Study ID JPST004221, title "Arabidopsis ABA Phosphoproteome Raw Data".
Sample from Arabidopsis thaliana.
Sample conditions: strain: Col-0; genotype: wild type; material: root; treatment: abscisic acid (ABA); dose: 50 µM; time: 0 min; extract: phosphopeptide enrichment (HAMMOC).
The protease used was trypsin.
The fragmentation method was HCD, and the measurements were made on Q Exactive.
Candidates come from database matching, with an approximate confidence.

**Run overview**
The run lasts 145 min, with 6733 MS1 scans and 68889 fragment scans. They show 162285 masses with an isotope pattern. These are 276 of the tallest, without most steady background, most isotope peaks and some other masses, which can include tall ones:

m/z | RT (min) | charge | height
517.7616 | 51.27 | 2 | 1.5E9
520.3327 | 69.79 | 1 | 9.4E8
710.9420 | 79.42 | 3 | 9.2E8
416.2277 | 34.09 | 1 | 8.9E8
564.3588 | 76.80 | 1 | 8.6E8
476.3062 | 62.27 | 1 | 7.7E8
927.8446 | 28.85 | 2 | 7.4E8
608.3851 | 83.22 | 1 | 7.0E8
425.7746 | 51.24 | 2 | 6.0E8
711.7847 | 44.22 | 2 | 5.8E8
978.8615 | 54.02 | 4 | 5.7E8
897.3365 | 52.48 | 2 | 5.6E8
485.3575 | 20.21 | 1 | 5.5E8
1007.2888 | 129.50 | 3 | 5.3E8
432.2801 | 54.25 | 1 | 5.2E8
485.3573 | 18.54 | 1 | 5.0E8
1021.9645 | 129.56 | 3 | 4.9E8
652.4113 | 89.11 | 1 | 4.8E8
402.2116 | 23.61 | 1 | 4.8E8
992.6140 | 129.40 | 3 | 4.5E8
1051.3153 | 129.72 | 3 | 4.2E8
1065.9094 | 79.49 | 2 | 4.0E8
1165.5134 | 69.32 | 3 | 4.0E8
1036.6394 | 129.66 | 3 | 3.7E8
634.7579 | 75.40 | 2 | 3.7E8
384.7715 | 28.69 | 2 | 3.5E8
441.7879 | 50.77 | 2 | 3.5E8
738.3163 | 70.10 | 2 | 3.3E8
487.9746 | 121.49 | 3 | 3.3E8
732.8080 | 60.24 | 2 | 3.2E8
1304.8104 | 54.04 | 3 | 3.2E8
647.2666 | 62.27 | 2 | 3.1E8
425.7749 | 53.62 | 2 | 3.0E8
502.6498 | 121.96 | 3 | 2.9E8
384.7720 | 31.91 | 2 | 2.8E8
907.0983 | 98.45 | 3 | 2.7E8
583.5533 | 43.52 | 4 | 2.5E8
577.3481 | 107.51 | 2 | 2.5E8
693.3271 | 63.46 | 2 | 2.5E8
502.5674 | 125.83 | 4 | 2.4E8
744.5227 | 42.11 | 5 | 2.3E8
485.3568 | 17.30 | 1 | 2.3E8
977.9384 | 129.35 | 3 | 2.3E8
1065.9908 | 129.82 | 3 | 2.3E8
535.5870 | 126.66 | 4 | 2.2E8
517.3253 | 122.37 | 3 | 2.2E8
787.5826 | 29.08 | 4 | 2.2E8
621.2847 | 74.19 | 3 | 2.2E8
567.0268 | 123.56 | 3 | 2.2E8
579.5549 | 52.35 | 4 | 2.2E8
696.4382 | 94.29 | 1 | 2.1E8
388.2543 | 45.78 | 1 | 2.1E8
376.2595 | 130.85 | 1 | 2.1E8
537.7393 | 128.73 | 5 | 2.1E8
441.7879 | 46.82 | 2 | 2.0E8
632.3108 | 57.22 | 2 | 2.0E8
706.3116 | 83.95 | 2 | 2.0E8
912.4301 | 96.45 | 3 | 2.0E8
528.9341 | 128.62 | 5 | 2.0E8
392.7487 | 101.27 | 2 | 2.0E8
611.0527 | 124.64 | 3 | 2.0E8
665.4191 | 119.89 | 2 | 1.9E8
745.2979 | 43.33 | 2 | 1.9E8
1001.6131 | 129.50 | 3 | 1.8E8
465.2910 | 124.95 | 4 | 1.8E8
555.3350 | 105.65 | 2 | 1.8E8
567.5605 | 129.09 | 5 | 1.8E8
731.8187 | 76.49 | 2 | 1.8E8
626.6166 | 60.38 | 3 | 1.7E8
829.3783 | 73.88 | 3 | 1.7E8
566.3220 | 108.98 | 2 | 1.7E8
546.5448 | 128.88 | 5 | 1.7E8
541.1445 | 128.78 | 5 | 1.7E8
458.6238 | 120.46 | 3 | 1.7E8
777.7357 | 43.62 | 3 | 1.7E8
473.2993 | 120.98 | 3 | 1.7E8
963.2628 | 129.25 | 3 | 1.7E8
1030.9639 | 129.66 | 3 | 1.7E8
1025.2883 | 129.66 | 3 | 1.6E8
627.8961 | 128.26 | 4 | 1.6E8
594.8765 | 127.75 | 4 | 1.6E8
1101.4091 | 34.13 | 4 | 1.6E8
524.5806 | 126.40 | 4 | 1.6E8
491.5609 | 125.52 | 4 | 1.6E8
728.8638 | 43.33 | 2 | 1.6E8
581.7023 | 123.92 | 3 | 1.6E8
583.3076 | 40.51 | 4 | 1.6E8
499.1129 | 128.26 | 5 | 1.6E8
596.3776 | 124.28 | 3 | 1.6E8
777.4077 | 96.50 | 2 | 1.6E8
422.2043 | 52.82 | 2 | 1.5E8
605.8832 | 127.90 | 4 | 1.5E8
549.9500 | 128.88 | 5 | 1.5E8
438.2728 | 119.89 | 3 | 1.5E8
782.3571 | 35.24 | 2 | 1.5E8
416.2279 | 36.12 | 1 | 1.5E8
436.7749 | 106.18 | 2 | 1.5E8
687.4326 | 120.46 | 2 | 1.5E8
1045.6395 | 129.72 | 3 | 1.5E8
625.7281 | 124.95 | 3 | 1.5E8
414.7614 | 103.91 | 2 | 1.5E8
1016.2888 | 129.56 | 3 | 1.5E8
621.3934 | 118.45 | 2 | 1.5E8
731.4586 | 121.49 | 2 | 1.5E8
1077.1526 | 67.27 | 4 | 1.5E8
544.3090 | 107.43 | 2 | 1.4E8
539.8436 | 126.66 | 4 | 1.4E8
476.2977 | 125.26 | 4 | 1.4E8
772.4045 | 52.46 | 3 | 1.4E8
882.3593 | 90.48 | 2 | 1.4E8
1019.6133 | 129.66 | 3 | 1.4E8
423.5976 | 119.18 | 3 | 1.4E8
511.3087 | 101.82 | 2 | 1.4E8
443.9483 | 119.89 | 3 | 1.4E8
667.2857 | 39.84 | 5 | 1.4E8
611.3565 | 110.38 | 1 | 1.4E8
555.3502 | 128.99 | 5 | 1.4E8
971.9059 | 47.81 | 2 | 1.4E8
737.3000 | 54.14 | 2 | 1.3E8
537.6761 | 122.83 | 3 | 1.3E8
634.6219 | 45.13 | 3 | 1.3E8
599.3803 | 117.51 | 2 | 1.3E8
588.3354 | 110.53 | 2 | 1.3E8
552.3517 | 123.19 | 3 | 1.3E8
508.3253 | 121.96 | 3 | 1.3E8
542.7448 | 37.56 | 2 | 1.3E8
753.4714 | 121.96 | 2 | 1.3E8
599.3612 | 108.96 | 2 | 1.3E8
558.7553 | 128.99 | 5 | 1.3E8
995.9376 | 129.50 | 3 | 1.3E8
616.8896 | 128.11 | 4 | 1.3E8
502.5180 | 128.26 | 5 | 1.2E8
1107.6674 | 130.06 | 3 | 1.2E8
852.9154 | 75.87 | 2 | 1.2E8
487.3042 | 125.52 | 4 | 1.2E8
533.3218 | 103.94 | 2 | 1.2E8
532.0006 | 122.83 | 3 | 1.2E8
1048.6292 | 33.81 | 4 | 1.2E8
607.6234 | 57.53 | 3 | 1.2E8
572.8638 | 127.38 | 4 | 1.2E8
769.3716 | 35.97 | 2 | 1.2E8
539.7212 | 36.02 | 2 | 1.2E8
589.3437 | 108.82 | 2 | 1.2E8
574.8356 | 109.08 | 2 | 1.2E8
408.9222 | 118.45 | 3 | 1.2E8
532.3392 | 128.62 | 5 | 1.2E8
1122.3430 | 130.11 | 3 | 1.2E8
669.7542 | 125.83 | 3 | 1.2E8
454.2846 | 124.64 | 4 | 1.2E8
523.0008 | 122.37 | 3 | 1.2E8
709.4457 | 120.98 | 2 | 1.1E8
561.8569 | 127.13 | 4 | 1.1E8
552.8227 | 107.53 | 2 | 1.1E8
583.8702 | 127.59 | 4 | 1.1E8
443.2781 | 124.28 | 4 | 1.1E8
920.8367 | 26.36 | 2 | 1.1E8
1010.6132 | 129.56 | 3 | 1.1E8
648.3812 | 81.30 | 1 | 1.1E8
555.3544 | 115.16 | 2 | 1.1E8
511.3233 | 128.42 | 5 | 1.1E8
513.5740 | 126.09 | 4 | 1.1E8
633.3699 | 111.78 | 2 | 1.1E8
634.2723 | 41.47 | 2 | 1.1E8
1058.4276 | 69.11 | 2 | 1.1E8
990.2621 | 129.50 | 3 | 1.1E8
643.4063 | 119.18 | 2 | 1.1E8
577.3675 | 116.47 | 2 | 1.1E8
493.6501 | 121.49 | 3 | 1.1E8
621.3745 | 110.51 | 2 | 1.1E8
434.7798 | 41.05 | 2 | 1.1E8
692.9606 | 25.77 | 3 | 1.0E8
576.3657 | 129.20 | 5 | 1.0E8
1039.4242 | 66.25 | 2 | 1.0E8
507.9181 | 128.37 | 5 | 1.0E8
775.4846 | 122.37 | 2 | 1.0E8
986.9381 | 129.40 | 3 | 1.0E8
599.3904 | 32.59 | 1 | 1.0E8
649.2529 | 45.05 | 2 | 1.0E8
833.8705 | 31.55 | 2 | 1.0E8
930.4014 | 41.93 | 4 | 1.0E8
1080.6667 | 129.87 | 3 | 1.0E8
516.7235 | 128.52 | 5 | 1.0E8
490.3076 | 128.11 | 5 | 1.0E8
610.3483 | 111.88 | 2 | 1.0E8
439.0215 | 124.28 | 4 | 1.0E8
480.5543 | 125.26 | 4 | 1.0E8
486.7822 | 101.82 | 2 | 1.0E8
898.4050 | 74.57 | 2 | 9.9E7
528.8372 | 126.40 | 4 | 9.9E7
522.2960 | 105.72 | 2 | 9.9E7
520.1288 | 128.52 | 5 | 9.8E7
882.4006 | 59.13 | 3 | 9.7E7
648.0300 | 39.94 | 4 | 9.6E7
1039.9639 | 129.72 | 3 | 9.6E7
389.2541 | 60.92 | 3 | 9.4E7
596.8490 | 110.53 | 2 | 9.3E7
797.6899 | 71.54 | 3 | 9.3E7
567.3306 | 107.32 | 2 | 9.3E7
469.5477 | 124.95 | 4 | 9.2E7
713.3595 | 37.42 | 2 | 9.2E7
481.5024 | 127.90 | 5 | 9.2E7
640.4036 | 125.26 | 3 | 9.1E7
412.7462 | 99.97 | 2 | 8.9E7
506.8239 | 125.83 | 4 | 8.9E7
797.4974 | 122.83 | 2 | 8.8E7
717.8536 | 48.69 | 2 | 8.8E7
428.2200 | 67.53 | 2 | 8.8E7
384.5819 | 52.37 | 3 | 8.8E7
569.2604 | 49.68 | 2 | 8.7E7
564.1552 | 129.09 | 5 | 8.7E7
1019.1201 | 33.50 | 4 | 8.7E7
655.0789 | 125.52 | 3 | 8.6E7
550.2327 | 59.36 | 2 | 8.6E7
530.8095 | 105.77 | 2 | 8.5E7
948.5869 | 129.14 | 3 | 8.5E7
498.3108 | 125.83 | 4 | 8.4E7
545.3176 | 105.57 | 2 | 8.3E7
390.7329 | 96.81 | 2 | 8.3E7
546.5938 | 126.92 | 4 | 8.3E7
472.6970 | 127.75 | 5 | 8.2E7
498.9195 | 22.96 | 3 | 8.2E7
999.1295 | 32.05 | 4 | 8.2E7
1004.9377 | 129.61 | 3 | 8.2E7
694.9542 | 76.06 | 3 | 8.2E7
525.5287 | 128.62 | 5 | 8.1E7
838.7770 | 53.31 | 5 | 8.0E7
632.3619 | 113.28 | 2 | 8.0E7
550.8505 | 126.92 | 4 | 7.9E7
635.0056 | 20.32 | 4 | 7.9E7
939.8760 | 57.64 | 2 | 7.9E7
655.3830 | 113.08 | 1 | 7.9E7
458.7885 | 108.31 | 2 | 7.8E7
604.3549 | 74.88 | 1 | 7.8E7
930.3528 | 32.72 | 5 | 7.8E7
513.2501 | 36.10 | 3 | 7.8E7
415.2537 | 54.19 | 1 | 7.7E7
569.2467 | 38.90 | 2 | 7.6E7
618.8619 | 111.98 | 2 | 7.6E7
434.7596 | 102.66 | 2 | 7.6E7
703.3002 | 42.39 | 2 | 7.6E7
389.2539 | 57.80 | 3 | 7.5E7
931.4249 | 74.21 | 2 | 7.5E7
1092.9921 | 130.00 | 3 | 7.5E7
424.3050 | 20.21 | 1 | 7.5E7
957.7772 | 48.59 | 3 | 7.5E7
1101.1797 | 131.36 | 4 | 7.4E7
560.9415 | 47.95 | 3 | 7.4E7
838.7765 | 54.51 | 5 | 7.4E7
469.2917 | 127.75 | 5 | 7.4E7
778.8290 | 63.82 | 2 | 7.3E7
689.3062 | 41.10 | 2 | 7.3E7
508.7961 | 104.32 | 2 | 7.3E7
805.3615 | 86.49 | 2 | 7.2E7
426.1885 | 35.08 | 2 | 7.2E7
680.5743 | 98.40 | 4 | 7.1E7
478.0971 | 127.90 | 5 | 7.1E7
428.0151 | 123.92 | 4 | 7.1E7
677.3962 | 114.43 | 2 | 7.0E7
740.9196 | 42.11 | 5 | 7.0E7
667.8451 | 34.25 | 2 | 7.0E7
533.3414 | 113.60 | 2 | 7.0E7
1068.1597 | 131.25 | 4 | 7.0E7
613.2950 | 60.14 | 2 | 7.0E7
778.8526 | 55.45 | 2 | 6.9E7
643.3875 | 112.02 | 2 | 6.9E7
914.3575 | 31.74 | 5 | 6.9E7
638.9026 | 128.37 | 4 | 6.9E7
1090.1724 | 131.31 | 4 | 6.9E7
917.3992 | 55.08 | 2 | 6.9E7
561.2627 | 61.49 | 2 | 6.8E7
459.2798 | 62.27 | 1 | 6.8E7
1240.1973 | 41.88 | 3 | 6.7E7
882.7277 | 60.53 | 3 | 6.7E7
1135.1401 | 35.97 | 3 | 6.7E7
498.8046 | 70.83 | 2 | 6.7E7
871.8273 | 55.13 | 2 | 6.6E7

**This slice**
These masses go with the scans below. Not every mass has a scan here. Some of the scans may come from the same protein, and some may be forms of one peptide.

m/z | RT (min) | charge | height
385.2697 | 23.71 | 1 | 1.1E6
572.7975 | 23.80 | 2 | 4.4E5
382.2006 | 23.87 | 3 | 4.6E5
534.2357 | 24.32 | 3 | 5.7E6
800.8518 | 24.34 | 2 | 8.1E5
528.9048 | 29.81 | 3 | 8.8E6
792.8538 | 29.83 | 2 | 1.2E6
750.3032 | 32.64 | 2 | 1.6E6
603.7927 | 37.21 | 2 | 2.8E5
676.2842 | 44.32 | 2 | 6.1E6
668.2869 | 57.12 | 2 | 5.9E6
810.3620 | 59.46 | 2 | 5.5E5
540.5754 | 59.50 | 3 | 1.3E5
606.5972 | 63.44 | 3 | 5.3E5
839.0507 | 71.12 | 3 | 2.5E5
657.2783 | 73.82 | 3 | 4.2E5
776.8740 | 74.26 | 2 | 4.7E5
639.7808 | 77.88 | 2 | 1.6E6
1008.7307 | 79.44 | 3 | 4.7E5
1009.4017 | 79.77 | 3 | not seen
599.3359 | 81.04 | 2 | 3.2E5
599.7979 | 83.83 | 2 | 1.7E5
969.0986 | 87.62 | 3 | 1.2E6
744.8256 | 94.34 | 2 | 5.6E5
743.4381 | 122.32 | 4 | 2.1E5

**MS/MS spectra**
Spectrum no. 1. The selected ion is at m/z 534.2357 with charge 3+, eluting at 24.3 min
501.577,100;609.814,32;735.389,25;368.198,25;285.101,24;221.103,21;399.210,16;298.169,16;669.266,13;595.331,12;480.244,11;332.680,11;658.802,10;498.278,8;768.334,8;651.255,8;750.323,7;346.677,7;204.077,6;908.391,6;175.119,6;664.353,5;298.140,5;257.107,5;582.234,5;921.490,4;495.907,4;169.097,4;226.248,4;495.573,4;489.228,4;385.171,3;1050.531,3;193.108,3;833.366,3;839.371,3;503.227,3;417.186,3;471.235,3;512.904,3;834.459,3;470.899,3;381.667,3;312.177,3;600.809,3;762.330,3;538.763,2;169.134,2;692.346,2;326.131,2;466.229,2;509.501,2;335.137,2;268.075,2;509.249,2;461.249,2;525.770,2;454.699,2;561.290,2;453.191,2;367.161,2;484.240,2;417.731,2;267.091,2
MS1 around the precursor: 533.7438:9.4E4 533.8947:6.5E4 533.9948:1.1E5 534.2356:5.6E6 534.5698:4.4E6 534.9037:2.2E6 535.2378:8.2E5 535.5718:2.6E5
Candidate sequences:
1) M(+15.99)HPAESVAS(+79.97)PVSHR	confident
Source protein: SNF1-related protein kinase catalytic subunit alpha KIN10 (KIN10, Q38997)
Annotated peaks: 175.119 (y1); 312.177 (y2); 399.210 (y3); 498.278 (y4); 595.331 (y5); 298.169 (y5^2); 762.330 (y6); 381.667 (y6^2); 833.366 (y7); 417.186 (y7^2); 658.802 (y12^2); 285.101 (b2); 453.191 (b4); 582.234 (b5); 669.266 (b6); 335.137 (b6^2); 768.334 (b7); 839.371 (b8); 664.353 (y6-H3PO4); 332.680 (y6-H3PO4^2); 735.389 (y7-H3PO4); 368.198 (y7-H3PO4^2); 834.459 (y8-H3PO4); 417.731 (y8-H3PO4^2); 921.490 (y9-H3PO4); 461.249 (y9-H3PO4^2); 1050.531 (y10-H3PO4); 525.770 (y10-H3PO4^2); 561.290 (y11-H3PO4^2); 609.814 (y12-H3PO4^2); 221.103 (b2-CH4SO); 267.091 (b2-H2O); 651.255 (b6-H2O); 326.131 (b6-H2O^2); 750.323 (b7-H2O); 908.391 (b9-H3PO4); 454.699 (b9-H3PO4^2); 503.227 (b10-H3PO4^2); 257.107 (a2); 501.577 (parent-H3PO4^3); 512.904 (parent-CH4SO^3); 169.097 (internal PA); 298.140 (internal PAE); 385.171 (internal PAES); 484.240 (internal PAESV)

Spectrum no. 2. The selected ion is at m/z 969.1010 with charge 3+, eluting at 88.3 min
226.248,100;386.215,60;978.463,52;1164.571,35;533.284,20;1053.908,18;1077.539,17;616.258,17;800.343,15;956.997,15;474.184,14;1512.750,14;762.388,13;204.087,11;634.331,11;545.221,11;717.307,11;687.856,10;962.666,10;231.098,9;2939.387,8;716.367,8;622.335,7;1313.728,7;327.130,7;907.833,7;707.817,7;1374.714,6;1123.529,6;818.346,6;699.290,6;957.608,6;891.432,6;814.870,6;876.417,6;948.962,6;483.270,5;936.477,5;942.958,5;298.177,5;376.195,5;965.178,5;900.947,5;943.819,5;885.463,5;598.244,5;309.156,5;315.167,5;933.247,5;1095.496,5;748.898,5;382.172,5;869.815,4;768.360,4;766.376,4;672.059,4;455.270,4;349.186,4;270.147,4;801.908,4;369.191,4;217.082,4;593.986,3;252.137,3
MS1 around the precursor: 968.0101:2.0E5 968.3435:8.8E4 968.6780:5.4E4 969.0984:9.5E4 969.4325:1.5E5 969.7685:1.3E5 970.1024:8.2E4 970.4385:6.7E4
Candidate sequences:
1) DTQEAATTSGDSISS(+79.97)PISVSEQTFPNR	leaning
2) DTQEAATTSGDSIS(+79.97)SPISVSEQTFPNR	doubtful
Source protein: Calmodulin-binding transcription activator 6 (CAMTA6, Q9LSP8)
Annotated peaks, taking the likeliest candidate: 386.215 (y3); 533.284 (y4); 634.331 (y5); 762.388 (y6); 891.432 (y7); 978.463 (y8); 1077.539 (y9); 1164.571 (y10); 1374.714 (y12); 687.856 (y12^2); 814.870 (y14^2); 217.082 (b2); 474.184 (b4); 545.221 (b5); 616.258 (b6); 717.307 (b7); 818.346 (b8); 369.191 (y3-NH3); 309.156 (y5-NH3^2); 327.130 (b3-H2O); 598.244 (b6-H2O); 699.290 (b7-H2O); 800.343 (b8-H2O); 298.177 (internal PIS)

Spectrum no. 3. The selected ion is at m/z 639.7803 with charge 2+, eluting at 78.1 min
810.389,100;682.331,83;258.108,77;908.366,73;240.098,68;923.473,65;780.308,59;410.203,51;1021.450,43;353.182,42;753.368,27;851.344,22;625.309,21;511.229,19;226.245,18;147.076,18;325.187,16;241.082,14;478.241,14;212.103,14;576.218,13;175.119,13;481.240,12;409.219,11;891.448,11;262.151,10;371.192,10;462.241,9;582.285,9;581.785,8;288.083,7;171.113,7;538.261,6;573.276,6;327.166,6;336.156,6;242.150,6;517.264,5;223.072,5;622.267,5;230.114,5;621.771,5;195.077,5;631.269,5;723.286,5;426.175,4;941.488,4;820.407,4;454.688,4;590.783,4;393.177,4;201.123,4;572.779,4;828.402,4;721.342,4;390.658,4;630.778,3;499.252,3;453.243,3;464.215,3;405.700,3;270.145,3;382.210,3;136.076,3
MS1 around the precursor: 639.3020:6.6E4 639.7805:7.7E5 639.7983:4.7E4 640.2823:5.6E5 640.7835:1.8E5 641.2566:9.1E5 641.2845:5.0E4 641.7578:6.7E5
Candidate sequences:
1) EQLGAGFS(+79.97)FSR	confident
Source protein: Mechanosensitive ion channel protein 10 (MSL10, Q9LYG9)
Annotated peaks: 175.119 (y1); 262.151 (y2); 409.219 (y3); 576.218 (y4); 723.286 (y5); 780.308 (y6); 390.658 (y6^2); 851.344 (y7); 426.175 (y7^2); 908.366 (y8); 454.688 (y8^2); 1021.450 (y9); 511.229 (y9^2); 258.108 (b2); 371.192 (b3); 499.252 (b5); 478.241 (y4-H3PO4); 625.309 (y5-H3PO4); 682.331 (y6-H3PO4); 753.368 (y7-H3PO4); 810.389 (y8-H3PO4); 405.700 (y8-H3PO4^2); 923.473 (y9-H3PO4); 462.241 (y9-H3PO4^2); 240.098 (b2-H2O); 241.082 (b2-NH3); 353.182 (b3-H2O); 410.203 (b4-H2O); 481.240 (b5-H2O); 538.261 (b6-H2O); 230.114 (a2); 630.778 (parent-H2O^2); 631.269 (parent-NH3^2); 171.113 (internal LG); 242.150 (internal QL)

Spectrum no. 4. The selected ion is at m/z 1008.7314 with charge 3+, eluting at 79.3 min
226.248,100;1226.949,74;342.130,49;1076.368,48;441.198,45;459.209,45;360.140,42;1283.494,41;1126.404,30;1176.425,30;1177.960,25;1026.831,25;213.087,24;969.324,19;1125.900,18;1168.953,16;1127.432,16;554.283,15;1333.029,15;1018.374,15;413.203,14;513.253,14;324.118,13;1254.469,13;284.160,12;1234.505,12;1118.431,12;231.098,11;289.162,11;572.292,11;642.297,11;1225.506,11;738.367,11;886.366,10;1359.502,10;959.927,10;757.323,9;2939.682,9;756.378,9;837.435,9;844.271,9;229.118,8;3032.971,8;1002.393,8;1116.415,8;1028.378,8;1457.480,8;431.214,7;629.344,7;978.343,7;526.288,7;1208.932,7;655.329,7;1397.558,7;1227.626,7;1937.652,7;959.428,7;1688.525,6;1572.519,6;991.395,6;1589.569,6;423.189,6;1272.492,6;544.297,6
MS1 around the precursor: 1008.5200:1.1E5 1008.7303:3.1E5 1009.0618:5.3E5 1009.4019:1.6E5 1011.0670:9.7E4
Candidate sequences:
1) ETEVITTVVDSYDDSSS(+79.97)DDEDESHNR	leaning
2) ETEVITTVVDSYDDSS(+79.97)SDDEDESHNR	doubtful
3) ETEVITTVVDSYDDS(+79.97)SSDDEDESHNR	doubtful
Source protein: Nitrate reductase [NADH] 1 (NIA1, P11832)
Annotated peaks, taking the likeliest candidate: 289.162 (y2); 513.253 (y4); 642.297 (y5); 757.323 (y6); 886.366 (y7); 1116.415 (y9); 1457.480 (y12); 1572.519 (y13); 844.271 (y14^2); 969.324 (y16^2); 1026.831 (y17^2); 1076.368 (y18^2); 1125.900 (y19^2); 1176.425 (y20^2); 1226.949 (y21^2); 1283.494 (y22^2); 1333.029 (y23^2); 1397.558 (y24^2); 231.098 (b2); 360.140 (b3); 459.209 (b4); 572.292 (b5); 1359.502 (y12-H3PO4); 1589.569 (y14-H3PO4); 1127.432 (y20-H3PO4^2); 1177.960 (y21-H3PO4^2); 1234.505 (y22-H3PO4^2); 213.087 (b2-H2O); 342.130 (b3-H2O); 441.198 (b4-H2O); 554.283 (b5-H2O); 655.329 (b6-H2O); 756.378 (b7-H2O); 431.214 (a4); 544.297 (a5); 229.118 (internal EV); 1126.404 (y19^2 M+1)

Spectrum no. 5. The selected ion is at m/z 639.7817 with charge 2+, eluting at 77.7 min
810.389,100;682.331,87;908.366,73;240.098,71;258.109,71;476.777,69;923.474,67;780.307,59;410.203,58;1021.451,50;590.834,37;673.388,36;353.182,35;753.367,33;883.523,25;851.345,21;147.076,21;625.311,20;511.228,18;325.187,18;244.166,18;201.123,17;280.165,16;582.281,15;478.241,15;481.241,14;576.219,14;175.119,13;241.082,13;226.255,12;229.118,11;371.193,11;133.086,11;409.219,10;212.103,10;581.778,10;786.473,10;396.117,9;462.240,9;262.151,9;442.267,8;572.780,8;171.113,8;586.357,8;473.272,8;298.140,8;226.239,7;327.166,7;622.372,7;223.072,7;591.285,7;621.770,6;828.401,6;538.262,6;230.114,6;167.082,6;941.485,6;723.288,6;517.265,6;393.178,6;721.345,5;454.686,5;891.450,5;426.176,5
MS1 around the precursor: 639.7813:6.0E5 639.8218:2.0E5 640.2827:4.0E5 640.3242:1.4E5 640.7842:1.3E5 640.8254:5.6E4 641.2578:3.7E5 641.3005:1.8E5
Same precursor as scan 3 and at about the same time. Recurring here: that scan's y5, y6, y7, y7^2, y8, y8^2, y9 and y9^2.
Candidate sequences:
1) EQLGAGFS(+79.97)FSR	fairly confident
Source protein: Mechanosensitive ion channel protein 10 (MSL10, Q9LYG9)
Annotated peaks: 175.119 (y1); 262.151 (y2); 409.219 (y3); 576.219 (y4); 723.288 (y5); 780.307 (y6); 851.345 (y7); 426.176 (y7^2); 908.366 (y8); 454.686 (y8^2); 1021.451 (y9); 511.228 (y9^2); 258.109 (b2); 371.193 (b3); 478.241 (y4-H3PO4); 625.311 (y5-H3PO4); 682.331 (y6-H3PO4); 753.367 (y7-H3PO4); 810.389 (y8-H3PO4); 923.474 (y9-H3PO4); 462.240 (y9-H3PO4^2); 240.098 (b2-H2O); 241.082 (b2-NH3); 353.182 (b3-H2O); 410.203 (b4-H2O); 481.241 (b5-H2O); 538.262 (b6-H2O); 230.114 (a2); 171.113 (internal LG)

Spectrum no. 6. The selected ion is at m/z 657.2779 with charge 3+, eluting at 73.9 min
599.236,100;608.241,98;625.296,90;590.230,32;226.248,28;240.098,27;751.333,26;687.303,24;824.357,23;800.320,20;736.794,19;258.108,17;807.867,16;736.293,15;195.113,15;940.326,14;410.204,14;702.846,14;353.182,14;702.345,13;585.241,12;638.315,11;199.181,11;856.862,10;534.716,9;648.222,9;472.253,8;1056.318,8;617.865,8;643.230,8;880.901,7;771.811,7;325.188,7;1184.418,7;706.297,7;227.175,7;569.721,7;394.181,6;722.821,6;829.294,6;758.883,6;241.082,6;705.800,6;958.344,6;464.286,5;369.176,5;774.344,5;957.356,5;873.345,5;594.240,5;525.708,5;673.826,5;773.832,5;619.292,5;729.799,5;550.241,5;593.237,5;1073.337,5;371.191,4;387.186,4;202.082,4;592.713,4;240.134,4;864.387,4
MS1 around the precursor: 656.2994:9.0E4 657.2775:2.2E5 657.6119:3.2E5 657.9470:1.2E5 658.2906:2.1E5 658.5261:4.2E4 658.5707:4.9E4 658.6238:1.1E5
Candidate sequences:
1) EQLGAGFS(+79.97)FSRAS(+79.97)PNNK	tentative
2) EQLGAGFSFS(+79.97)RAS(+79.97)PNNK	doubtful
3) EQLGAGFS(+79.97)FS(+79.97)RASPNNK	doubtful
Source protein: Mechanosensitive ion channel protein 10 (MSL10, Q9LYG9)
Annotated peaks, taking the likeliest candidate: 472.253 (y4); 736.293 (y12^2); 771.811 (y13^2); 800.320 (y14^2); 856.862 (y15^2); 258.108 (b2); 371.191 (b3); 687.303 (y12-H3PO4^2); 722.821 (y13-H3PO4^2); 751.333 (y14-H3PO4^2); 807.867 (y15-H3PO4^2); 240.098 (b2-H2O); 241.082 (b2-NH3); 353.182 (b3-H2O); 410.204 (b4-H2O); 736.794 (y12^2 M+1)

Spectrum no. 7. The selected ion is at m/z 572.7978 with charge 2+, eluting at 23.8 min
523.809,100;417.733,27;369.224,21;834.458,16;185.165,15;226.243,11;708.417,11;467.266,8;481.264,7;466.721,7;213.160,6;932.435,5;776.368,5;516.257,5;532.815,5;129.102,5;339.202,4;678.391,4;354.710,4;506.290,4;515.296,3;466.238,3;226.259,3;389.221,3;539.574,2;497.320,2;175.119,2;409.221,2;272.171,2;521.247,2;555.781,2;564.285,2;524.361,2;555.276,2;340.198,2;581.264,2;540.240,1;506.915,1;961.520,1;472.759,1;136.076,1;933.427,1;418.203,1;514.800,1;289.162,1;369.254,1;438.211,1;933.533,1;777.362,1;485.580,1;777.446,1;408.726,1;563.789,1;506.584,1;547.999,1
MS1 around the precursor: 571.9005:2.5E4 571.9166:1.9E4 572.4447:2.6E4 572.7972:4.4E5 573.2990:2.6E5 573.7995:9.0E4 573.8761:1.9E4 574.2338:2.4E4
Candidate sequences:
1) LVGS(+79.97)PNKPPR	confident
Source protein: Mechanosensitive ion channel protein 10 (MSL10, Q9LYG9)
Annotated peaks: 175.119 (y1); 272.171 (y2); 369.224 (y3); 497.320 (y4); 708.417 (y6); 354.710 (y6^2); 438.211 (y7^2); 932.435 (y8); 466.721 (y8^2); 516.257 (y9^2); 213.160 (b2); 776.368 (b7); 389.221 (y7-H3PO4^2); 834.458 (y8-H3PO4); 417.733 (y8-H3PO4^2); 933.533 (y9-H3PO4); 467.266 (y9-H3PO4^2); 339.202 (b4-H3PO4); 678.391 (b7-H3PO4); 185.165 (a2); 523.809 (parent-H3PO4^2); 563.789 (parent-H2O^2); 564.285 (parent-NH3^2); 340.198 (internal PNK)

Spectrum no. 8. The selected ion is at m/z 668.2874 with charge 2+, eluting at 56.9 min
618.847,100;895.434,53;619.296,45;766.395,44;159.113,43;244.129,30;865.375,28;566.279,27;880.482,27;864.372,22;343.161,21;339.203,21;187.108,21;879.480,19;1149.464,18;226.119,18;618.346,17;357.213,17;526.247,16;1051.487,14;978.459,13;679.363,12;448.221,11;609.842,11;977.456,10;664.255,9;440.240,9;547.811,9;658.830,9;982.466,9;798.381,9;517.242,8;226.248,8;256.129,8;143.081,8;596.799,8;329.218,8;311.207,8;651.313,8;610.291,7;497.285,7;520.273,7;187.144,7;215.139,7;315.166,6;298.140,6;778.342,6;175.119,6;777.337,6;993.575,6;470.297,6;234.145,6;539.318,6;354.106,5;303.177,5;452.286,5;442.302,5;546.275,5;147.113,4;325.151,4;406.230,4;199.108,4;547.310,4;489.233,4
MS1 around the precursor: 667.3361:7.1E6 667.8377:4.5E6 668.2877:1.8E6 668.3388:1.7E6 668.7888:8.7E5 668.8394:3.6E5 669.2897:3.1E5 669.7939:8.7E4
Candidate sequences:
1) SVS(+79.97)SPFMNTASK	fairly confident
Source protein: Nitrate reductase [NADH] 1 (NIA1, P11832)
Annotated peaks: 147.113 (y1); 234.145 (y2); 406.230 (y4); 520.273 (y5); 651.313 (y6); 798.381 (y7); 895.434 (y8); 448.221 (y8^2); 982.466 (y9); 1149.464 (y10); 187.108 (b2); 354.106 (b3); 1051.487 (y10-H3PO4); 526.247 (y10-H3PO4^2); 256.129 (b3-H3PO4); 343.161 (b4-H3PO4); 159.113 (a2); 619.296 (parent-H3PO4^2)

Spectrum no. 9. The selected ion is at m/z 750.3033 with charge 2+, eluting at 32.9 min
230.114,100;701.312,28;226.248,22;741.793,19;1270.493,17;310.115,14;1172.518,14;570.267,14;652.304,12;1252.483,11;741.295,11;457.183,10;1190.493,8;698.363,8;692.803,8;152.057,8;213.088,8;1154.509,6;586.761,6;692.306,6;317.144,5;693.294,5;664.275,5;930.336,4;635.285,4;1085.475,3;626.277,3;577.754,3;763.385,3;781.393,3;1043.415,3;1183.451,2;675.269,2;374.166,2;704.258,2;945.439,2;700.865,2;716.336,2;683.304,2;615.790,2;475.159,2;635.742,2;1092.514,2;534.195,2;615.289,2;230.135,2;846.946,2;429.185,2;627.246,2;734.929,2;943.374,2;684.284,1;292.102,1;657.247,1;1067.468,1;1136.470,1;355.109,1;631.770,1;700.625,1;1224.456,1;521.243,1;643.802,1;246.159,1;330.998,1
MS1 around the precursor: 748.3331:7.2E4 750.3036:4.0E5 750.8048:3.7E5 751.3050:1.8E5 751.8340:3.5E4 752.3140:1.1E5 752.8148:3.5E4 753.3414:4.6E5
Candidate sequences:
1) DGHFLKTS(+79.97)C(+57.02)GSPN	tentative
2) DGHFLKT(+79.97)SC(+57.02)GSPN	tentative
Source protein: SNF1-related protein kinase catalytic subunit alpha KIN10 (KIN10, Q38997) (or a close relative)
Annotated peaks, taking the likeliest candidate: 230.114 (y2); 317.144 (y3); 374.166 (y4); 534.195 (y5); 930.336 (y8); 1043.415 (y9); 1190.493 (y10); 664.275 (y11^2); 692.803 (y12^2); 310.115 (b3); 457.183 (b4); 570.267 (b5); 698.363 (b6); 1183.451 (b10); 1270.493 (b11); 635.742 (b11^2); 684.284 (b12^2); 213.088 (y2-NH3); 704.258 (y7-H3PO4); 945.439 (y9-H3PO4); 1092.514 (y10-H3PO4); 615.289 (y11-H3PO4^2); 643.802 (y12-H3PO4^2); 292.102 (b3-H2O); 781.393 (b7-H2O); 1085.475 (b10-H3PO4); 1172.518 (b11-H3PO4); 1252.483 (b11-H2O); 586.761 (b11-H3PO4^2); 627.246 (b11-NH3^2); 635.285 (b12-H3PO4^2); 675.269 (b12-H2O^2); 429.185 (a4); 701.312 (parent-H3PO4^2); 741.295 (parent-H2O^2); 741.793 (parent-NH3^2); 615.790 (y11-H3PO4^2 M+1)

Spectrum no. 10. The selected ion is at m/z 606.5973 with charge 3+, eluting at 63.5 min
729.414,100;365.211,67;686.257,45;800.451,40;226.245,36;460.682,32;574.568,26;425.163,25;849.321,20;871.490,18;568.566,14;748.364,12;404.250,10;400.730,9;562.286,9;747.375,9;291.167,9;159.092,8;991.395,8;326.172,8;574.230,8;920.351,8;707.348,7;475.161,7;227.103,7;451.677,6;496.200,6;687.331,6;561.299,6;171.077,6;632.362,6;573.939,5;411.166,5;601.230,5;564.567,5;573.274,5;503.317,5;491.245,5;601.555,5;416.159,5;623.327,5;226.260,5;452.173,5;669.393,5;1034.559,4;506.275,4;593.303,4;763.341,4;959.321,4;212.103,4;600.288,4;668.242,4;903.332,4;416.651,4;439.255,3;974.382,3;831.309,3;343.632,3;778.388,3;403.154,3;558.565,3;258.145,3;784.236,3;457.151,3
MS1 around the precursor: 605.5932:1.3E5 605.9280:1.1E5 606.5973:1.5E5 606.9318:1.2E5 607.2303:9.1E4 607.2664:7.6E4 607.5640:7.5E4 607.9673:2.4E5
Candidate sequences:
1) TSC(+57.02)GS(+79.97)PNYAAPEVISGK	tentative
2) T(+79.97)SC(+57.02)GSPNYAAPEVISGK	doubtful
3) TS(+79.97)C(+57.02)GSPNYAAPEVISGK	doubtful
Source protein: SNF1-related protein kinase catalytic subunit alpha KIN10 (KIN10, Q38997) (or a close relative)
Annotated peaks, taking the likeliest candidate: 291.167 (y3); 404.250 (y4); 503.317 (y5); 632.362 (y6); 729.414 (y7); 365.211 (y7^2); 800.451 (y8); 400.730 (y8^2); 871.490 (y9); 1034.559 (y10); 623.327 (y12^2); 784.236 (b7); 171.077 (b2-H2O); 475.161 (b5-H3PO4); 686.257 (b7-H3PO4); 849.321 (b8-H3PO4); 920.351 (b9-H3PO4); 991.395 (b10-H3PO4); 573.939 (parent-H3PO4^3); 212.103 (internal PN); 227.103 (internal PE); 258.145 (internal ISG); 326.172 (internal PEV); 439.255 (internal PEVI)

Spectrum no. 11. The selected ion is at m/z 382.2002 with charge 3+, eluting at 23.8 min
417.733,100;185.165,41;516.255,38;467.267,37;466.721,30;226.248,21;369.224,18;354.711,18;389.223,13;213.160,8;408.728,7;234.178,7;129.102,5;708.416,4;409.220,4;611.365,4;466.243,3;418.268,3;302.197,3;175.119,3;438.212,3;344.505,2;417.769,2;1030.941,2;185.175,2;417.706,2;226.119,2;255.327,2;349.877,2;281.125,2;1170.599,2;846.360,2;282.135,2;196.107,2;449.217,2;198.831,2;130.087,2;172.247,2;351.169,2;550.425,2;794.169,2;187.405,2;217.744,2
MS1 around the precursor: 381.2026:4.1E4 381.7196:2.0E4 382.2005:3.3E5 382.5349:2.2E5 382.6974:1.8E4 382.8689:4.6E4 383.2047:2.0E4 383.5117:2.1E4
Same neutral mass as scan 7, at another charge and at about the same time. Shared peaks include scan 7's b2, y1, y3, y6, y6^2, y7^2, y8^2 and y9^2.
Candidate sequences:
1) LVGS(+79.97)PNKPPR	confident
Source protein: Mechanosensitive ion channel protein 10 (MSL10, Q9LYG9)
Annotated peaks: 175.119 (y1); 369.224 (y3); 611.365 (y5); 708.416 (y6); 354.711 (y6^2); 438.212 (y7^2); 466.721 (y8^2); 516.255 (y9^2); 344.505 (y9^3); 213.160 (b2); 389.223 (y7-H3PO4^2); 417.733 (y8-H3PO4^2); 467.267 (y9-H3PO4^2); 185.165 (a2)

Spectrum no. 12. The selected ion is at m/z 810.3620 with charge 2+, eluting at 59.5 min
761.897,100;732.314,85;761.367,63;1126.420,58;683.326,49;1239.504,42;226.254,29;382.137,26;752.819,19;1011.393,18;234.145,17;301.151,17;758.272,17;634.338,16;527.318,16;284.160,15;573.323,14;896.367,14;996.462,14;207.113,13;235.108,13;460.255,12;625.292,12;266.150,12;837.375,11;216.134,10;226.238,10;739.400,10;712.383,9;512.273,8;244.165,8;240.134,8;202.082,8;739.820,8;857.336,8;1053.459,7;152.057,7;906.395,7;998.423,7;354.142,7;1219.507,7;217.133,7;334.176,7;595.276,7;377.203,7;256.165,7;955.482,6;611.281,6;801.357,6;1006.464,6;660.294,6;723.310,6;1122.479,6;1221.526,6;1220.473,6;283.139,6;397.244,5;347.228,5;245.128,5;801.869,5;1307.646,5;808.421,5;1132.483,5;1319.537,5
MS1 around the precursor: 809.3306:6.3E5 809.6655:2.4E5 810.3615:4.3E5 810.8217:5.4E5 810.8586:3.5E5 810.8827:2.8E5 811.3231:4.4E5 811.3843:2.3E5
Candidate sequences:
1) GVPFSKS(+79.97)PS(+79.97)PEISK	confident
Source protein: Mechanosensitive ion channel protein 10 (MSL10, Q9LYG9)
Annotated peaks: 234.145 (y2); 347.228 (y3); 573.323 (y5); 837.375 (y7); 1219.507 (y10); 732.314 (y12^2); 216.134 (y2-H2O); 739.400 (y7-H3PO4); 906.395 (y8-H3PO4); 683.326 (y12-H3PO4^2); 761.367 (parent-H3PO4^2); 801.357 (parent-H2O^2); 460.255 (internal PFSK)

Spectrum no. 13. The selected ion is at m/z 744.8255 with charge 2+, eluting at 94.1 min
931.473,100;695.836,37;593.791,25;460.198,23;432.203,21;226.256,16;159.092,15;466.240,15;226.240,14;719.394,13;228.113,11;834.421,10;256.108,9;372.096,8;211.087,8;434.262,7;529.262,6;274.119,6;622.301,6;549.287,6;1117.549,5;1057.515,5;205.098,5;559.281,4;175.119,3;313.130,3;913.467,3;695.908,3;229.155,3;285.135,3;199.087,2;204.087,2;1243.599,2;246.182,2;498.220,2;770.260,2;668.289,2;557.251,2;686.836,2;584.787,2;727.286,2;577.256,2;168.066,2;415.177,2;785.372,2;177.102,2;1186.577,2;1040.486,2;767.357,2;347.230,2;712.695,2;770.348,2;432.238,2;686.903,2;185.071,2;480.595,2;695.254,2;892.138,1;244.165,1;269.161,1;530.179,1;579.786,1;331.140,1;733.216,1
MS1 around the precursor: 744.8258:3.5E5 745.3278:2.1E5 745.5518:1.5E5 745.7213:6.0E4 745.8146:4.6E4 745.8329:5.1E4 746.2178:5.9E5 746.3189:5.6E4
Candidate sequences:
1) FGS(+79.97)WPDGLDSTVK	confident
Source protein: Aha1 domain-containing protein (MEC18.18, Q9LHL7)
Annotated peaks: 246.182 (y2); 347.230 (y3); 434.262 (y4); 549.287 (y5); 719.394 (y7); 834.421 (y8); 931.473 (y9); 466.240 (y9^2); 1117.549 (y10); 559.281 (y10^2); 205.098 (b2); 372.096 (b3); 770.260 (b6); 229.155 (y2-NH3); 913.467 (y9-H2O); 1186.577 (y11-H3PO4); 593.791 (y11-H3PO4^2); 1243.599 (y12-H3PO4); 622.301 (y12-H3PO4^2); 274.119 (b3-H3PO4); 460.198 (b4-H3PO4); 557.251 (b5-H3PO4); 177.102 (a2); 695.836 (parent-H3PO4^2); 498.220 (internal PDGLD); 159.092 (immonium W)

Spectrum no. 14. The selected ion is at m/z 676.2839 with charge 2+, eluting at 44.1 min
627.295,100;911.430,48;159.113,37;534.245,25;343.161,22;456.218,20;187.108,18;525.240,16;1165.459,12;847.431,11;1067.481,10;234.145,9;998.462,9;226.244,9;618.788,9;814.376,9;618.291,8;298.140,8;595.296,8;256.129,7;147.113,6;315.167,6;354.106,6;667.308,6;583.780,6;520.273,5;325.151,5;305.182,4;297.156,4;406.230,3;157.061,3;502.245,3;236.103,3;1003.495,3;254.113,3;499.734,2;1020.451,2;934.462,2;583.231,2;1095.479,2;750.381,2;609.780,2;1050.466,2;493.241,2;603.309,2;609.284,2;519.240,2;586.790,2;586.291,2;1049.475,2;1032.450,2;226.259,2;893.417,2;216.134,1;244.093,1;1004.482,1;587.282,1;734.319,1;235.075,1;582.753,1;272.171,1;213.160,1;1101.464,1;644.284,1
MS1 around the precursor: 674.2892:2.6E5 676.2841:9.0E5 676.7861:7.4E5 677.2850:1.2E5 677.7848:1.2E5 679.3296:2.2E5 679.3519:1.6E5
Against scan 8, this peptide measures about 15.99 Da heavier. Recurring here: that scan's b2, b3, y1, y2, y4 and y5. Shifted by that mass, divided by the ion's charge: that scan's y6 to 667.308, y7 to 814.376, y8 to 911.430, y8^2 to 456.218, y9 to 998.462.
Candidate sequences:
1) SVS(+79.97)SPFM(+15.99)NTASK	confident
Source protein: Nitrate reductase [NADH] 1 (NIA1, P11832)
Annotated peaks: 147.113 (y1); 234.145 (y2); 305.182 (y3); 406.230 (y4); 520.273 (y5); 667.308 (y6); 814.376 (y7); 911.430 (y8); 456.218 (y8^2); 998.462 (y9); 499.734 (y9^2); 1165.459 (y10); 583.231 (y10^2); 187.108 (b2); 354.106 (b3); 216.134 (y2-H2O); 603.309 (y6-CH4SO); 325.151 (y6-H2O^2); 750.381 (y7-CH4SO); 847.431 (y8-CH4SO); 893.417 (y8-H2O); 934.462 (y9-CH4SO); 1067.481 (y10-H3PO4); 1101.464 (y10-CH4SO); 534.245 (y10-H3PO4^2); 583.780 (y11-H3PO4^2); 256.129 (b3-H3PO4); 343.161 (b4-H3PO4); 587.282 (b6-H3PO4); 734.319 (b7-H3PO4); 1020.451 (b10-H3PO4); 159.113 (a2); 627.295 (parent-H3PO4^2); 644.284 (parent-CH4SO^2)

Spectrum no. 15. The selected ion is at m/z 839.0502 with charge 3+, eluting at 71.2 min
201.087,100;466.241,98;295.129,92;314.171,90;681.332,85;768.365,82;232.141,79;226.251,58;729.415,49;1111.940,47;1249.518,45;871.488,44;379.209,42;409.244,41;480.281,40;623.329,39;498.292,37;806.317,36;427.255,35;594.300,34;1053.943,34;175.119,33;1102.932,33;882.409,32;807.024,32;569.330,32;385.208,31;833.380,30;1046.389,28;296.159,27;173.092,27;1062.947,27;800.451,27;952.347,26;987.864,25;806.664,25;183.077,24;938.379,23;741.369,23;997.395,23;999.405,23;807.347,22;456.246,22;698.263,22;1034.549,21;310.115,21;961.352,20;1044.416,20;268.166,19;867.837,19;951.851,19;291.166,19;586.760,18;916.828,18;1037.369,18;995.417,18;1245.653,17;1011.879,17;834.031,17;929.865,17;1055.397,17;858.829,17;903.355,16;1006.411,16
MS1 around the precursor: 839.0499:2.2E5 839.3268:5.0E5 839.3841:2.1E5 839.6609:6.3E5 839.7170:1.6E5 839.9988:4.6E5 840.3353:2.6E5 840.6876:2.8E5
Candidate sequences:
1) DGHFLKTSC(+57.02)GS(+79.97)PNYAAPEVISGK	tentative
2) DGHFLKTS(+79.97)C(+57.02)GSPNYAAPEVISGK	doubtful
3) DGHFLKT(+79.97)SC(+57.02)GSPNYAAPEVISGK	doubtful
Source protein: SNF1-related protein kinase catalytic subunit alpha KIN10 (KIN10, Q38997) (or a close relative)
Annotated peaks, taking the likeliest candidate: 291.166 (y3); 729.415 (y7); 800.451 (y8); 871.488 (y9); 1034.549 (y10); 1245.653 (y12); 623.329 (y12^2); 310.115 (b3); 681.332 (b6-NH3); 586.760 (b11-H3PO4^2); 833.380 (parent-NH3^3)

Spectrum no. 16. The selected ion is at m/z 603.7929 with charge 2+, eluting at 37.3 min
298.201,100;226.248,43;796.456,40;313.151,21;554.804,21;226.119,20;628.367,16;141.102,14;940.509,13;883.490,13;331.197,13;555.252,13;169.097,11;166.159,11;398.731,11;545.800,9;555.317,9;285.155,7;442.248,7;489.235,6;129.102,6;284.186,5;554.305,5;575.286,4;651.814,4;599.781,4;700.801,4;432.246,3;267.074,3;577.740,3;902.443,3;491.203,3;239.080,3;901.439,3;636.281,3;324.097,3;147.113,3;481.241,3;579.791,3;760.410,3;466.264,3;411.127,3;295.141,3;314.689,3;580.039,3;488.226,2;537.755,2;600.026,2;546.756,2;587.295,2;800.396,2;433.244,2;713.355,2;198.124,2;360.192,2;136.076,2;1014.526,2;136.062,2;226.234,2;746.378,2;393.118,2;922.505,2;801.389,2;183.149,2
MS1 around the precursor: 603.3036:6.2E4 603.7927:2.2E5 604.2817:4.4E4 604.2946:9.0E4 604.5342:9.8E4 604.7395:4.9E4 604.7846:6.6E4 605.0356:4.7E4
Candidate sequences:
1) S(+79.97)VGSPAPVTPSK	confident
Source protein: Mechanosensitive ion channel protein 10 (MSL10, Q9LYG9)
Annotated peaks: 147.113 (y1); 331.197 (y3); 432.246 (y4); 628.367 (y6); 314.689 (y6^2); 796.456 (y8); 398.731 (y8^2); 883.490 (y9); 442.248 (y9^2); 940.509 (y10); 267.074 (b2); 324.097 (b3); 411.127 (b4); 129.102 (y1-H2O); 433.244 (y9-H2O^2); 922.505 (y10-H2O); 169.097 (b2-H3PO4); 226.119 (b3-H3PO4); 313.151 (b4-H3PO4); 393.118 (b4-H2O); 481.241 (b6-H3PO4); 239.080 (a2); 554.804 (parent-H3PO4^2); 466.264 (internal PAPVT)

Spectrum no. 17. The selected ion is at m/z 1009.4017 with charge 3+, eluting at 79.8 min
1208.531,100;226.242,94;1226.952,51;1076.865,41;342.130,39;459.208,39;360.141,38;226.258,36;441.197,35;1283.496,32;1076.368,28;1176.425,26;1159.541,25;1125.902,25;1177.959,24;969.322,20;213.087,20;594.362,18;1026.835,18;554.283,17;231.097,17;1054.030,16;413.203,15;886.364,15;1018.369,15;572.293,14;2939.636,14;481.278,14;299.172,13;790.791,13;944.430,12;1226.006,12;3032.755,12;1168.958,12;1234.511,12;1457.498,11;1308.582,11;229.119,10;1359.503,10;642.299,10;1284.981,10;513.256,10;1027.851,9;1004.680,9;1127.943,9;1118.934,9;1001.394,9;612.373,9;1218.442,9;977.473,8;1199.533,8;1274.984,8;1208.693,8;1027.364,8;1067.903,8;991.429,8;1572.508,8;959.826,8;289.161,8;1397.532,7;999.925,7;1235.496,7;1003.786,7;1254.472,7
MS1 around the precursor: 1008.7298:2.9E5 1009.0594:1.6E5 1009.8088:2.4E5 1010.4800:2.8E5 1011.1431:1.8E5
Candidate sequences:
1) ETEVITTVVDSYDDSSS(+79.97)DDEDESHNR at M+2	tentative
2) ETEVITTVVDSYDDSS(+79.97)SDDEDESHNR at M+2	doubtful
3) ETEVITTVVDSYDDS(+79.97)SSDDEDESHNR at M+2	doubtful
Source protein: Nitrate reductase [NADH] 1 (NIA1, P11832)
Annotated peaks, taking the likeliest candidate: 289.161 (y2); 513.256 (y4); 642.299 (y5); 886.364 (y7); 1001.394 (y8); 1457.498 (y12); 1572.508 (y13); 969.322 (y16^2); 1026.835 (y17^2); 1076.368 (y18^2); 1125.902 (y19^2); 1176.425 (y20^2); 1226.952 (y21^2); 1283.496 (y22^2); 1397.532 (y24^2); 231.097 (b2); 360.141 (b3); 459.208 (b4); 572.293 (b5); 1359.503 (y12-H3PO4); 1177.959 (y21-H3PO4^2); 1218.442 (y21-NH3^2); 1234.511 (y22-H3PO4^2); 1274.984 (y22-NH3^2); 213.087 (b2-H2O); 342.130 (b3-H2O); 441.197 (b4-H2O); 554.283 (b5-H2O); 229.119 (internal EV); 1076.865 (y18^2 M+1)

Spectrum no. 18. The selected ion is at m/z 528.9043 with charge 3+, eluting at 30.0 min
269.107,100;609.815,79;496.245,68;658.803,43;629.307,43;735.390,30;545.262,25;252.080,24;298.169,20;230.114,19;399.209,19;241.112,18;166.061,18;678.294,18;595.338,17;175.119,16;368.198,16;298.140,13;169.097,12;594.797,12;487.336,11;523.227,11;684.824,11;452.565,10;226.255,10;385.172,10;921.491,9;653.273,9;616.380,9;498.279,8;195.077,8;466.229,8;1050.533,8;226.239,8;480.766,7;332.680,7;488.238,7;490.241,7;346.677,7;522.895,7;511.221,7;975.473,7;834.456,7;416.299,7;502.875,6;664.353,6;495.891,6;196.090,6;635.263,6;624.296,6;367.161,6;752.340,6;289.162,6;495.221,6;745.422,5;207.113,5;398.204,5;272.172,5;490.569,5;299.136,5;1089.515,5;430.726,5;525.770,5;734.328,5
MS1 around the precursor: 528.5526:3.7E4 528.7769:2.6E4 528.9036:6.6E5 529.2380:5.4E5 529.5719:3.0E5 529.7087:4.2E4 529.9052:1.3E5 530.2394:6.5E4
Compared with scan 1, this peptide measures about 15.99 Da lighter. Recurring here: scan 1's y1, y3, y4, y5^2 and y12^2. Moved by the same mass: that scan's b2 to 269.107, b6 to 653.273, b7 to 752.340.
Candidate sequences:
1) MHPAESVAS(+79.97)PVSHR	confident
Source protein: SNF1-related protein kinase catalytic subunit alpha KIN10 (KIN10, Q38997)
Annotated peaks: 175.119 (y1); 399.209 (y3); 498.279 (y4); 298.169 (y5^2); 658.803 (y12^2); 269.107 (b2); 653.273 (b6); 752.340 (b7); 289.162 (y5-H2O^2); 664.353 (y6-H3PO4); 332.680 (y6-H3PO4^2); 735.390 (y7-H3PO4); 368.198 (y7-H3PO4^2); 834.456 (y8-H3PO4); 921.491 (y9-H3PO4); 1050.533 (y10-H3PO4); 525.770 (y10-H3PO4^2); 609.815 (y12-H3PO4^2); 635.263 (b6-H2O); 734.328 (b7-H2O); 241.112 (a2); 496.245 (parent-H3PO4^3); 523.227 (parent-NH3^3); 169.097 (internal PA); 298.140 (internal PAE); 385.172 (internal PAES)

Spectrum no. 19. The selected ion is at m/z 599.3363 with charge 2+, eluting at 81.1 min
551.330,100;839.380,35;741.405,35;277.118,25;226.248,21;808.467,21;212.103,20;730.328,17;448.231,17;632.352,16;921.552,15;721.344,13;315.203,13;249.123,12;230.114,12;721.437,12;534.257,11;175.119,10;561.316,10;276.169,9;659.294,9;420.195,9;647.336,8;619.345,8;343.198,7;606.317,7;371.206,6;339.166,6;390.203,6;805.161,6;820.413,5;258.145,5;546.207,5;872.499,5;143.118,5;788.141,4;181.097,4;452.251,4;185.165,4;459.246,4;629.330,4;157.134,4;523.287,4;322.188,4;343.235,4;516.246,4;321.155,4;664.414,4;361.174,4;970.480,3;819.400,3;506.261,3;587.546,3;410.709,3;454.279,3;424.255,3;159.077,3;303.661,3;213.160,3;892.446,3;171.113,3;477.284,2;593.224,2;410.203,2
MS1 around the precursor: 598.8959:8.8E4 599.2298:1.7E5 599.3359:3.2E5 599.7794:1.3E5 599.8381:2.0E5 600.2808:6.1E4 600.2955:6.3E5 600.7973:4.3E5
Candidate sequences:
1) FEIQLYKTR	doubtful
Source protein: SNF1-related protein kinase catalytic subunit alpha KIN10 (KIN10, Q38997), if the peptide is right
Annotated peaks: 175.119 (y1); 276.169 (y2); 808.467 (y6); 921.552 (y7); 277.118 (b2); 390.203 (b3); 249.123 (a2)

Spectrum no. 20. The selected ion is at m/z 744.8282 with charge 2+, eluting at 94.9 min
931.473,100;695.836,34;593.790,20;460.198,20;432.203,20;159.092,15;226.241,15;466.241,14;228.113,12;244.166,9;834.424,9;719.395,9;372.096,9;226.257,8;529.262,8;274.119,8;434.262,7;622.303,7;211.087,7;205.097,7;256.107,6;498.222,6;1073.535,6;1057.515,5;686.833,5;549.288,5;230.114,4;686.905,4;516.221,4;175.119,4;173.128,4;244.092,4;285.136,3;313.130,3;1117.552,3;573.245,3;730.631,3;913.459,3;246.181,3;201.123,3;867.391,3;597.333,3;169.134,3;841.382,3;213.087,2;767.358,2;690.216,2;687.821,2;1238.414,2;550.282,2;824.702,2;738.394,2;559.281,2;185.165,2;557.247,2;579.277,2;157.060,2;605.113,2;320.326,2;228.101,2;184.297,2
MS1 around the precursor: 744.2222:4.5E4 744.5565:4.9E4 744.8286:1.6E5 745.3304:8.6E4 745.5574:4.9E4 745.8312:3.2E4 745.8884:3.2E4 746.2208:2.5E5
The same precursor as scan 13. Shared peaks include that scan's y4, y5, y7, y8, y9, y9^2, y10 and y10^2.
Candidate sequences:
1) FGS(+79.97)WPDGLDSTVK	confident
Source protein: Aha1 domain-containing protein (MEC18.18, Q9LHL7)
Annotated peaks: 246.181 (y2); 434.262 (y4); 549.288 (y5); 719.395 (y7); 834.424 (y8); 931.473 (y9); 466.241 (y9^2); 1117.552 (y10); 559.281 (y10^2); 205.097 (b2); 372.096 (b3); 913.459 (y9-H2O); 593.790 (y11-H3PO4^2); 622.303 (y12-H3PO4^2); 274.119 (b3-H3PO4); 460.198 (b4-H3PO4); 557.247 (b5-H3PO4); 695.836 (parent-H3PO4^2); 173.128 (internal TV-CO); 201.123 (internal TV); 213.087 (internal PD); 498.222 (internal PDGLD); 159.092 (immonium W)

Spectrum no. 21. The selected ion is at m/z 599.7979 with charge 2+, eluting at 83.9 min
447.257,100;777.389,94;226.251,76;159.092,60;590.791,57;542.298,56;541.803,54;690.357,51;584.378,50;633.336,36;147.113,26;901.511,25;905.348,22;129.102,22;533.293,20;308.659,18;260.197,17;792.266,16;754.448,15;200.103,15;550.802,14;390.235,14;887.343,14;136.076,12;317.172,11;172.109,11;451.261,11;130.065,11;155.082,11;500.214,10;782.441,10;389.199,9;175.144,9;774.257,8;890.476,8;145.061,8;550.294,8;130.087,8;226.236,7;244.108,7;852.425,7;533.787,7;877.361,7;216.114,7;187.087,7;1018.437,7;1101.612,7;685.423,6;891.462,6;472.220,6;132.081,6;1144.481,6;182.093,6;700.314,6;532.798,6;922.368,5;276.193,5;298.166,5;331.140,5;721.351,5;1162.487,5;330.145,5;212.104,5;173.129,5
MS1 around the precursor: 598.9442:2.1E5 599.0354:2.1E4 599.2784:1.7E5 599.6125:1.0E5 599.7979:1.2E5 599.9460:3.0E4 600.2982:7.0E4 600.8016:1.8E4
Candidate sequences:
1) QAFS(+79.97)TPNLLK	fairly confident
Source protein: 5'-methylthioadenosine nucleosidase (MTN1, Q9T0I8)
Annotated peaks: 147.113 (y1); 260.197 (y2); 584.378 (y5); 685.423 (y6); 852.425 (y7); 200.103 (b2); 129.102 (y1-H2O); 130.087 (y1-NH3); 754.448 (y7-H3PO4); 901.511 (y8-H3PO4); 451.261 (y8-H3PO4^2); 182.093 (b2-H2O); 330.145 (b3-NH3); 922.368 (b8-NH3); 172.109 (a2); 590.791 (parent-H2O^2)

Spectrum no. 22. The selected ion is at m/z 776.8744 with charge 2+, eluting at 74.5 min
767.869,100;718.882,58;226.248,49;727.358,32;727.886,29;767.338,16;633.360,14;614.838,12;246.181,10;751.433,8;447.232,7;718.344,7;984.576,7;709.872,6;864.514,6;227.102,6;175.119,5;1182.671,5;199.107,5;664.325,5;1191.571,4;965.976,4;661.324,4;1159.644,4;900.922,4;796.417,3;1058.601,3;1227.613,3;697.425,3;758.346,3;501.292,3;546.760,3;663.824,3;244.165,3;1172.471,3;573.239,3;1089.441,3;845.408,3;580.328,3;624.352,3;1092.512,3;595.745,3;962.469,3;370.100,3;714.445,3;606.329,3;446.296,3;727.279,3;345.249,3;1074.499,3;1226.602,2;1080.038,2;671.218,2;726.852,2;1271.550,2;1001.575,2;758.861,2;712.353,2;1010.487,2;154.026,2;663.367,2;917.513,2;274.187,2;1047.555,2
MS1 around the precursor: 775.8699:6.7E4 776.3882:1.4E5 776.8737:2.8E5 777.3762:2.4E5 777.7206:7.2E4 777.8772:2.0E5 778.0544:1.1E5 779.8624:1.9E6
Candidate sequences:
1) EPS(+79.97)TGHLSFATVVK	confident
Source protein: Mechanosensitive ion channel protein 10 (MSL10, Q9LYG9)
Annotated peaks: 246.181 (y2); 345.249 (y3); 446.296 (y4); 751.433 (y7); 864.514 (y8); 1001.575 (y9); 501.292 (y9^2); 1058.601 (y10); 1159.644 (y11); 580.328 (y11^2); 663.824 (y12^2); 712.353 (y13^2); 227.102 (b2); 614.838 (y12-H3PO4^2); 663.367 (y13-H3PO4^2); 671.218 (b6-H2O); 1089.441 (b10-H2O); 595.745 (b11-H2O^2); 199.107 (a2); 727.886 (parent-H3PO4^2); 767.869 (parent-H2O^2); 664.325 (y12^2 M+1)

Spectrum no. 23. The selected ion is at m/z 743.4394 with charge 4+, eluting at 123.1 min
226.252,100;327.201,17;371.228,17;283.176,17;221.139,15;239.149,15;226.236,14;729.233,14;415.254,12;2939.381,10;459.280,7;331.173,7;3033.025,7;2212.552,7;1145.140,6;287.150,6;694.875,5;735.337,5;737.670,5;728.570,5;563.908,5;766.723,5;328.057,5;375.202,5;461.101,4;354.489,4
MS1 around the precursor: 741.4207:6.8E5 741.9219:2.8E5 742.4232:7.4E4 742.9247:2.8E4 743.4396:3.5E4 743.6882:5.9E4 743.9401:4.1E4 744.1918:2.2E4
Candidate sequences: no confident match

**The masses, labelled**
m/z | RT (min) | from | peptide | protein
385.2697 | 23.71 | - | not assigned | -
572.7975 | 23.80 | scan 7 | LVGS(+79.97)PNKPPR | MSL10
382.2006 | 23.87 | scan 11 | LVGS(+79.97)PNKPPR | MSL10
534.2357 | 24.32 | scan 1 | M(+15.99)HPAESVAS(+79.97)PVSHR | KIN10
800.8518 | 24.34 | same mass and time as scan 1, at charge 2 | M(+15.99)HPAESVAS(+79.97)PVSHR | KIN10
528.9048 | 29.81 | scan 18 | MHPAESVAS(+79.97)PVSHR | KIN10
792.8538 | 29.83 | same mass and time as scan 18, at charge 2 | MHPAESVAS(+79.97)PVSHR | KIN10
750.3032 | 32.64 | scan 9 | DGHFLKTS(+79.97)C(+57.02)GSPN (site uncertain) | KIN10 (or a close relative)
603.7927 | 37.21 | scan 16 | S(+79.97)VGSPAPVTPSK | MSL10
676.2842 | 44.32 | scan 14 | SVS(+79.97)SPFM(+15.99)NTASK | NIA1
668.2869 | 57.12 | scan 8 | SVS(+79.97)SPFMNTASK | NIA1
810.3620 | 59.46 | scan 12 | GVPFSKS(+79.97)PS(+79.97)PEISK | MSL10
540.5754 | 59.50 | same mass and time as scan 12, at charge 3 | GVPFSKS(+79.97)PS(+79.97)PEISK | MSL10
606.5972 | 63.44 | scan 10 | TSC(+57.02)GS(+79.97)PNYAAPEVISGK (site uncertain) | KIN10 (or a close relative)
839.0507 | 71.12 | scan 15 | DGHFLKTSC(+57.02)GS(+79.97)PNYAAPEVISGK (site uncertain) | KIN10 (or a close relative)
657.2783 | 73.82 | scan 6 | EQLGAGFS(+79.97)FSRAS(+79.97)PNNK (site uncertain) | MSL10
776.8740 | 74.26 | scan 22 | EPS(+79.97)TGHLSFATVVK | MSL10
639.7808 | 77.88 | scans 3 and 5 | EQLGAGFS(+79.97)FSR | MSL10
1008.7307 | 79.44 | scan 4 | ETEVITTVVDSYDDSSS(+79.97)DDEDESHNR (site uncertain) | NIA1
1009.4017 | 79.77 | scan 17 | ETEVITTVVDSYDDSSS(+79.97)DDEDESHNR at M+2 (site uncertain) | NIA1
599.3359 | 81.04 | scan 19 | FEIQLYKTR (only a guess) | KIN10, if the peptide is right
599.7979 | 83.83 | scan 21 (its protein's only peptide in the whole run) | QAFS(+79.97)TPNLLK | MTN1 (rests on one peptide)
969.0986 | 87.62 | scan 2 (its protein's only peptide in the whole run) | DTQEAATTSGDSISS(+79.97)PISVSEQTFPNR (site uncertain) | CAMTA6 (rests on one peptide)
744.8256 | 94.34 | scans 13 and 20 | FGS(+79.97)WPDGLDSTVK | MEC18.18
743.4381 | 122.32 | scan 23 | not assigned | -

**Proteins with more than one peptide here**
- Scans 1, 9, 10, 15 and 18: 4 peptides of SNF1-related protein kinase catalytic subunit alpha KIN10 (KIN10, Q38997). These scans cover residues 169-191 and 356-369 of its 512 residues. 3 of the peptides could also come from a close relative. Scan 19 may belong here too.
- Scans 3, 5, 6, 7, 11, 12, 16 and 22: 6 peptides of Mechanosensitive ion channel protein 10 (MSL10, Q9LYG9). These scans cover residues 40-63, 108-124, 128-139 and 349-362 of its 734 residues.
- Scans 4, 8, 14 and 17: 2 peptides of Nitrate reductase [NADH] 1 (NIA1, P11832). These scans cover residues 53-78 and 535-546 of its 917 residues.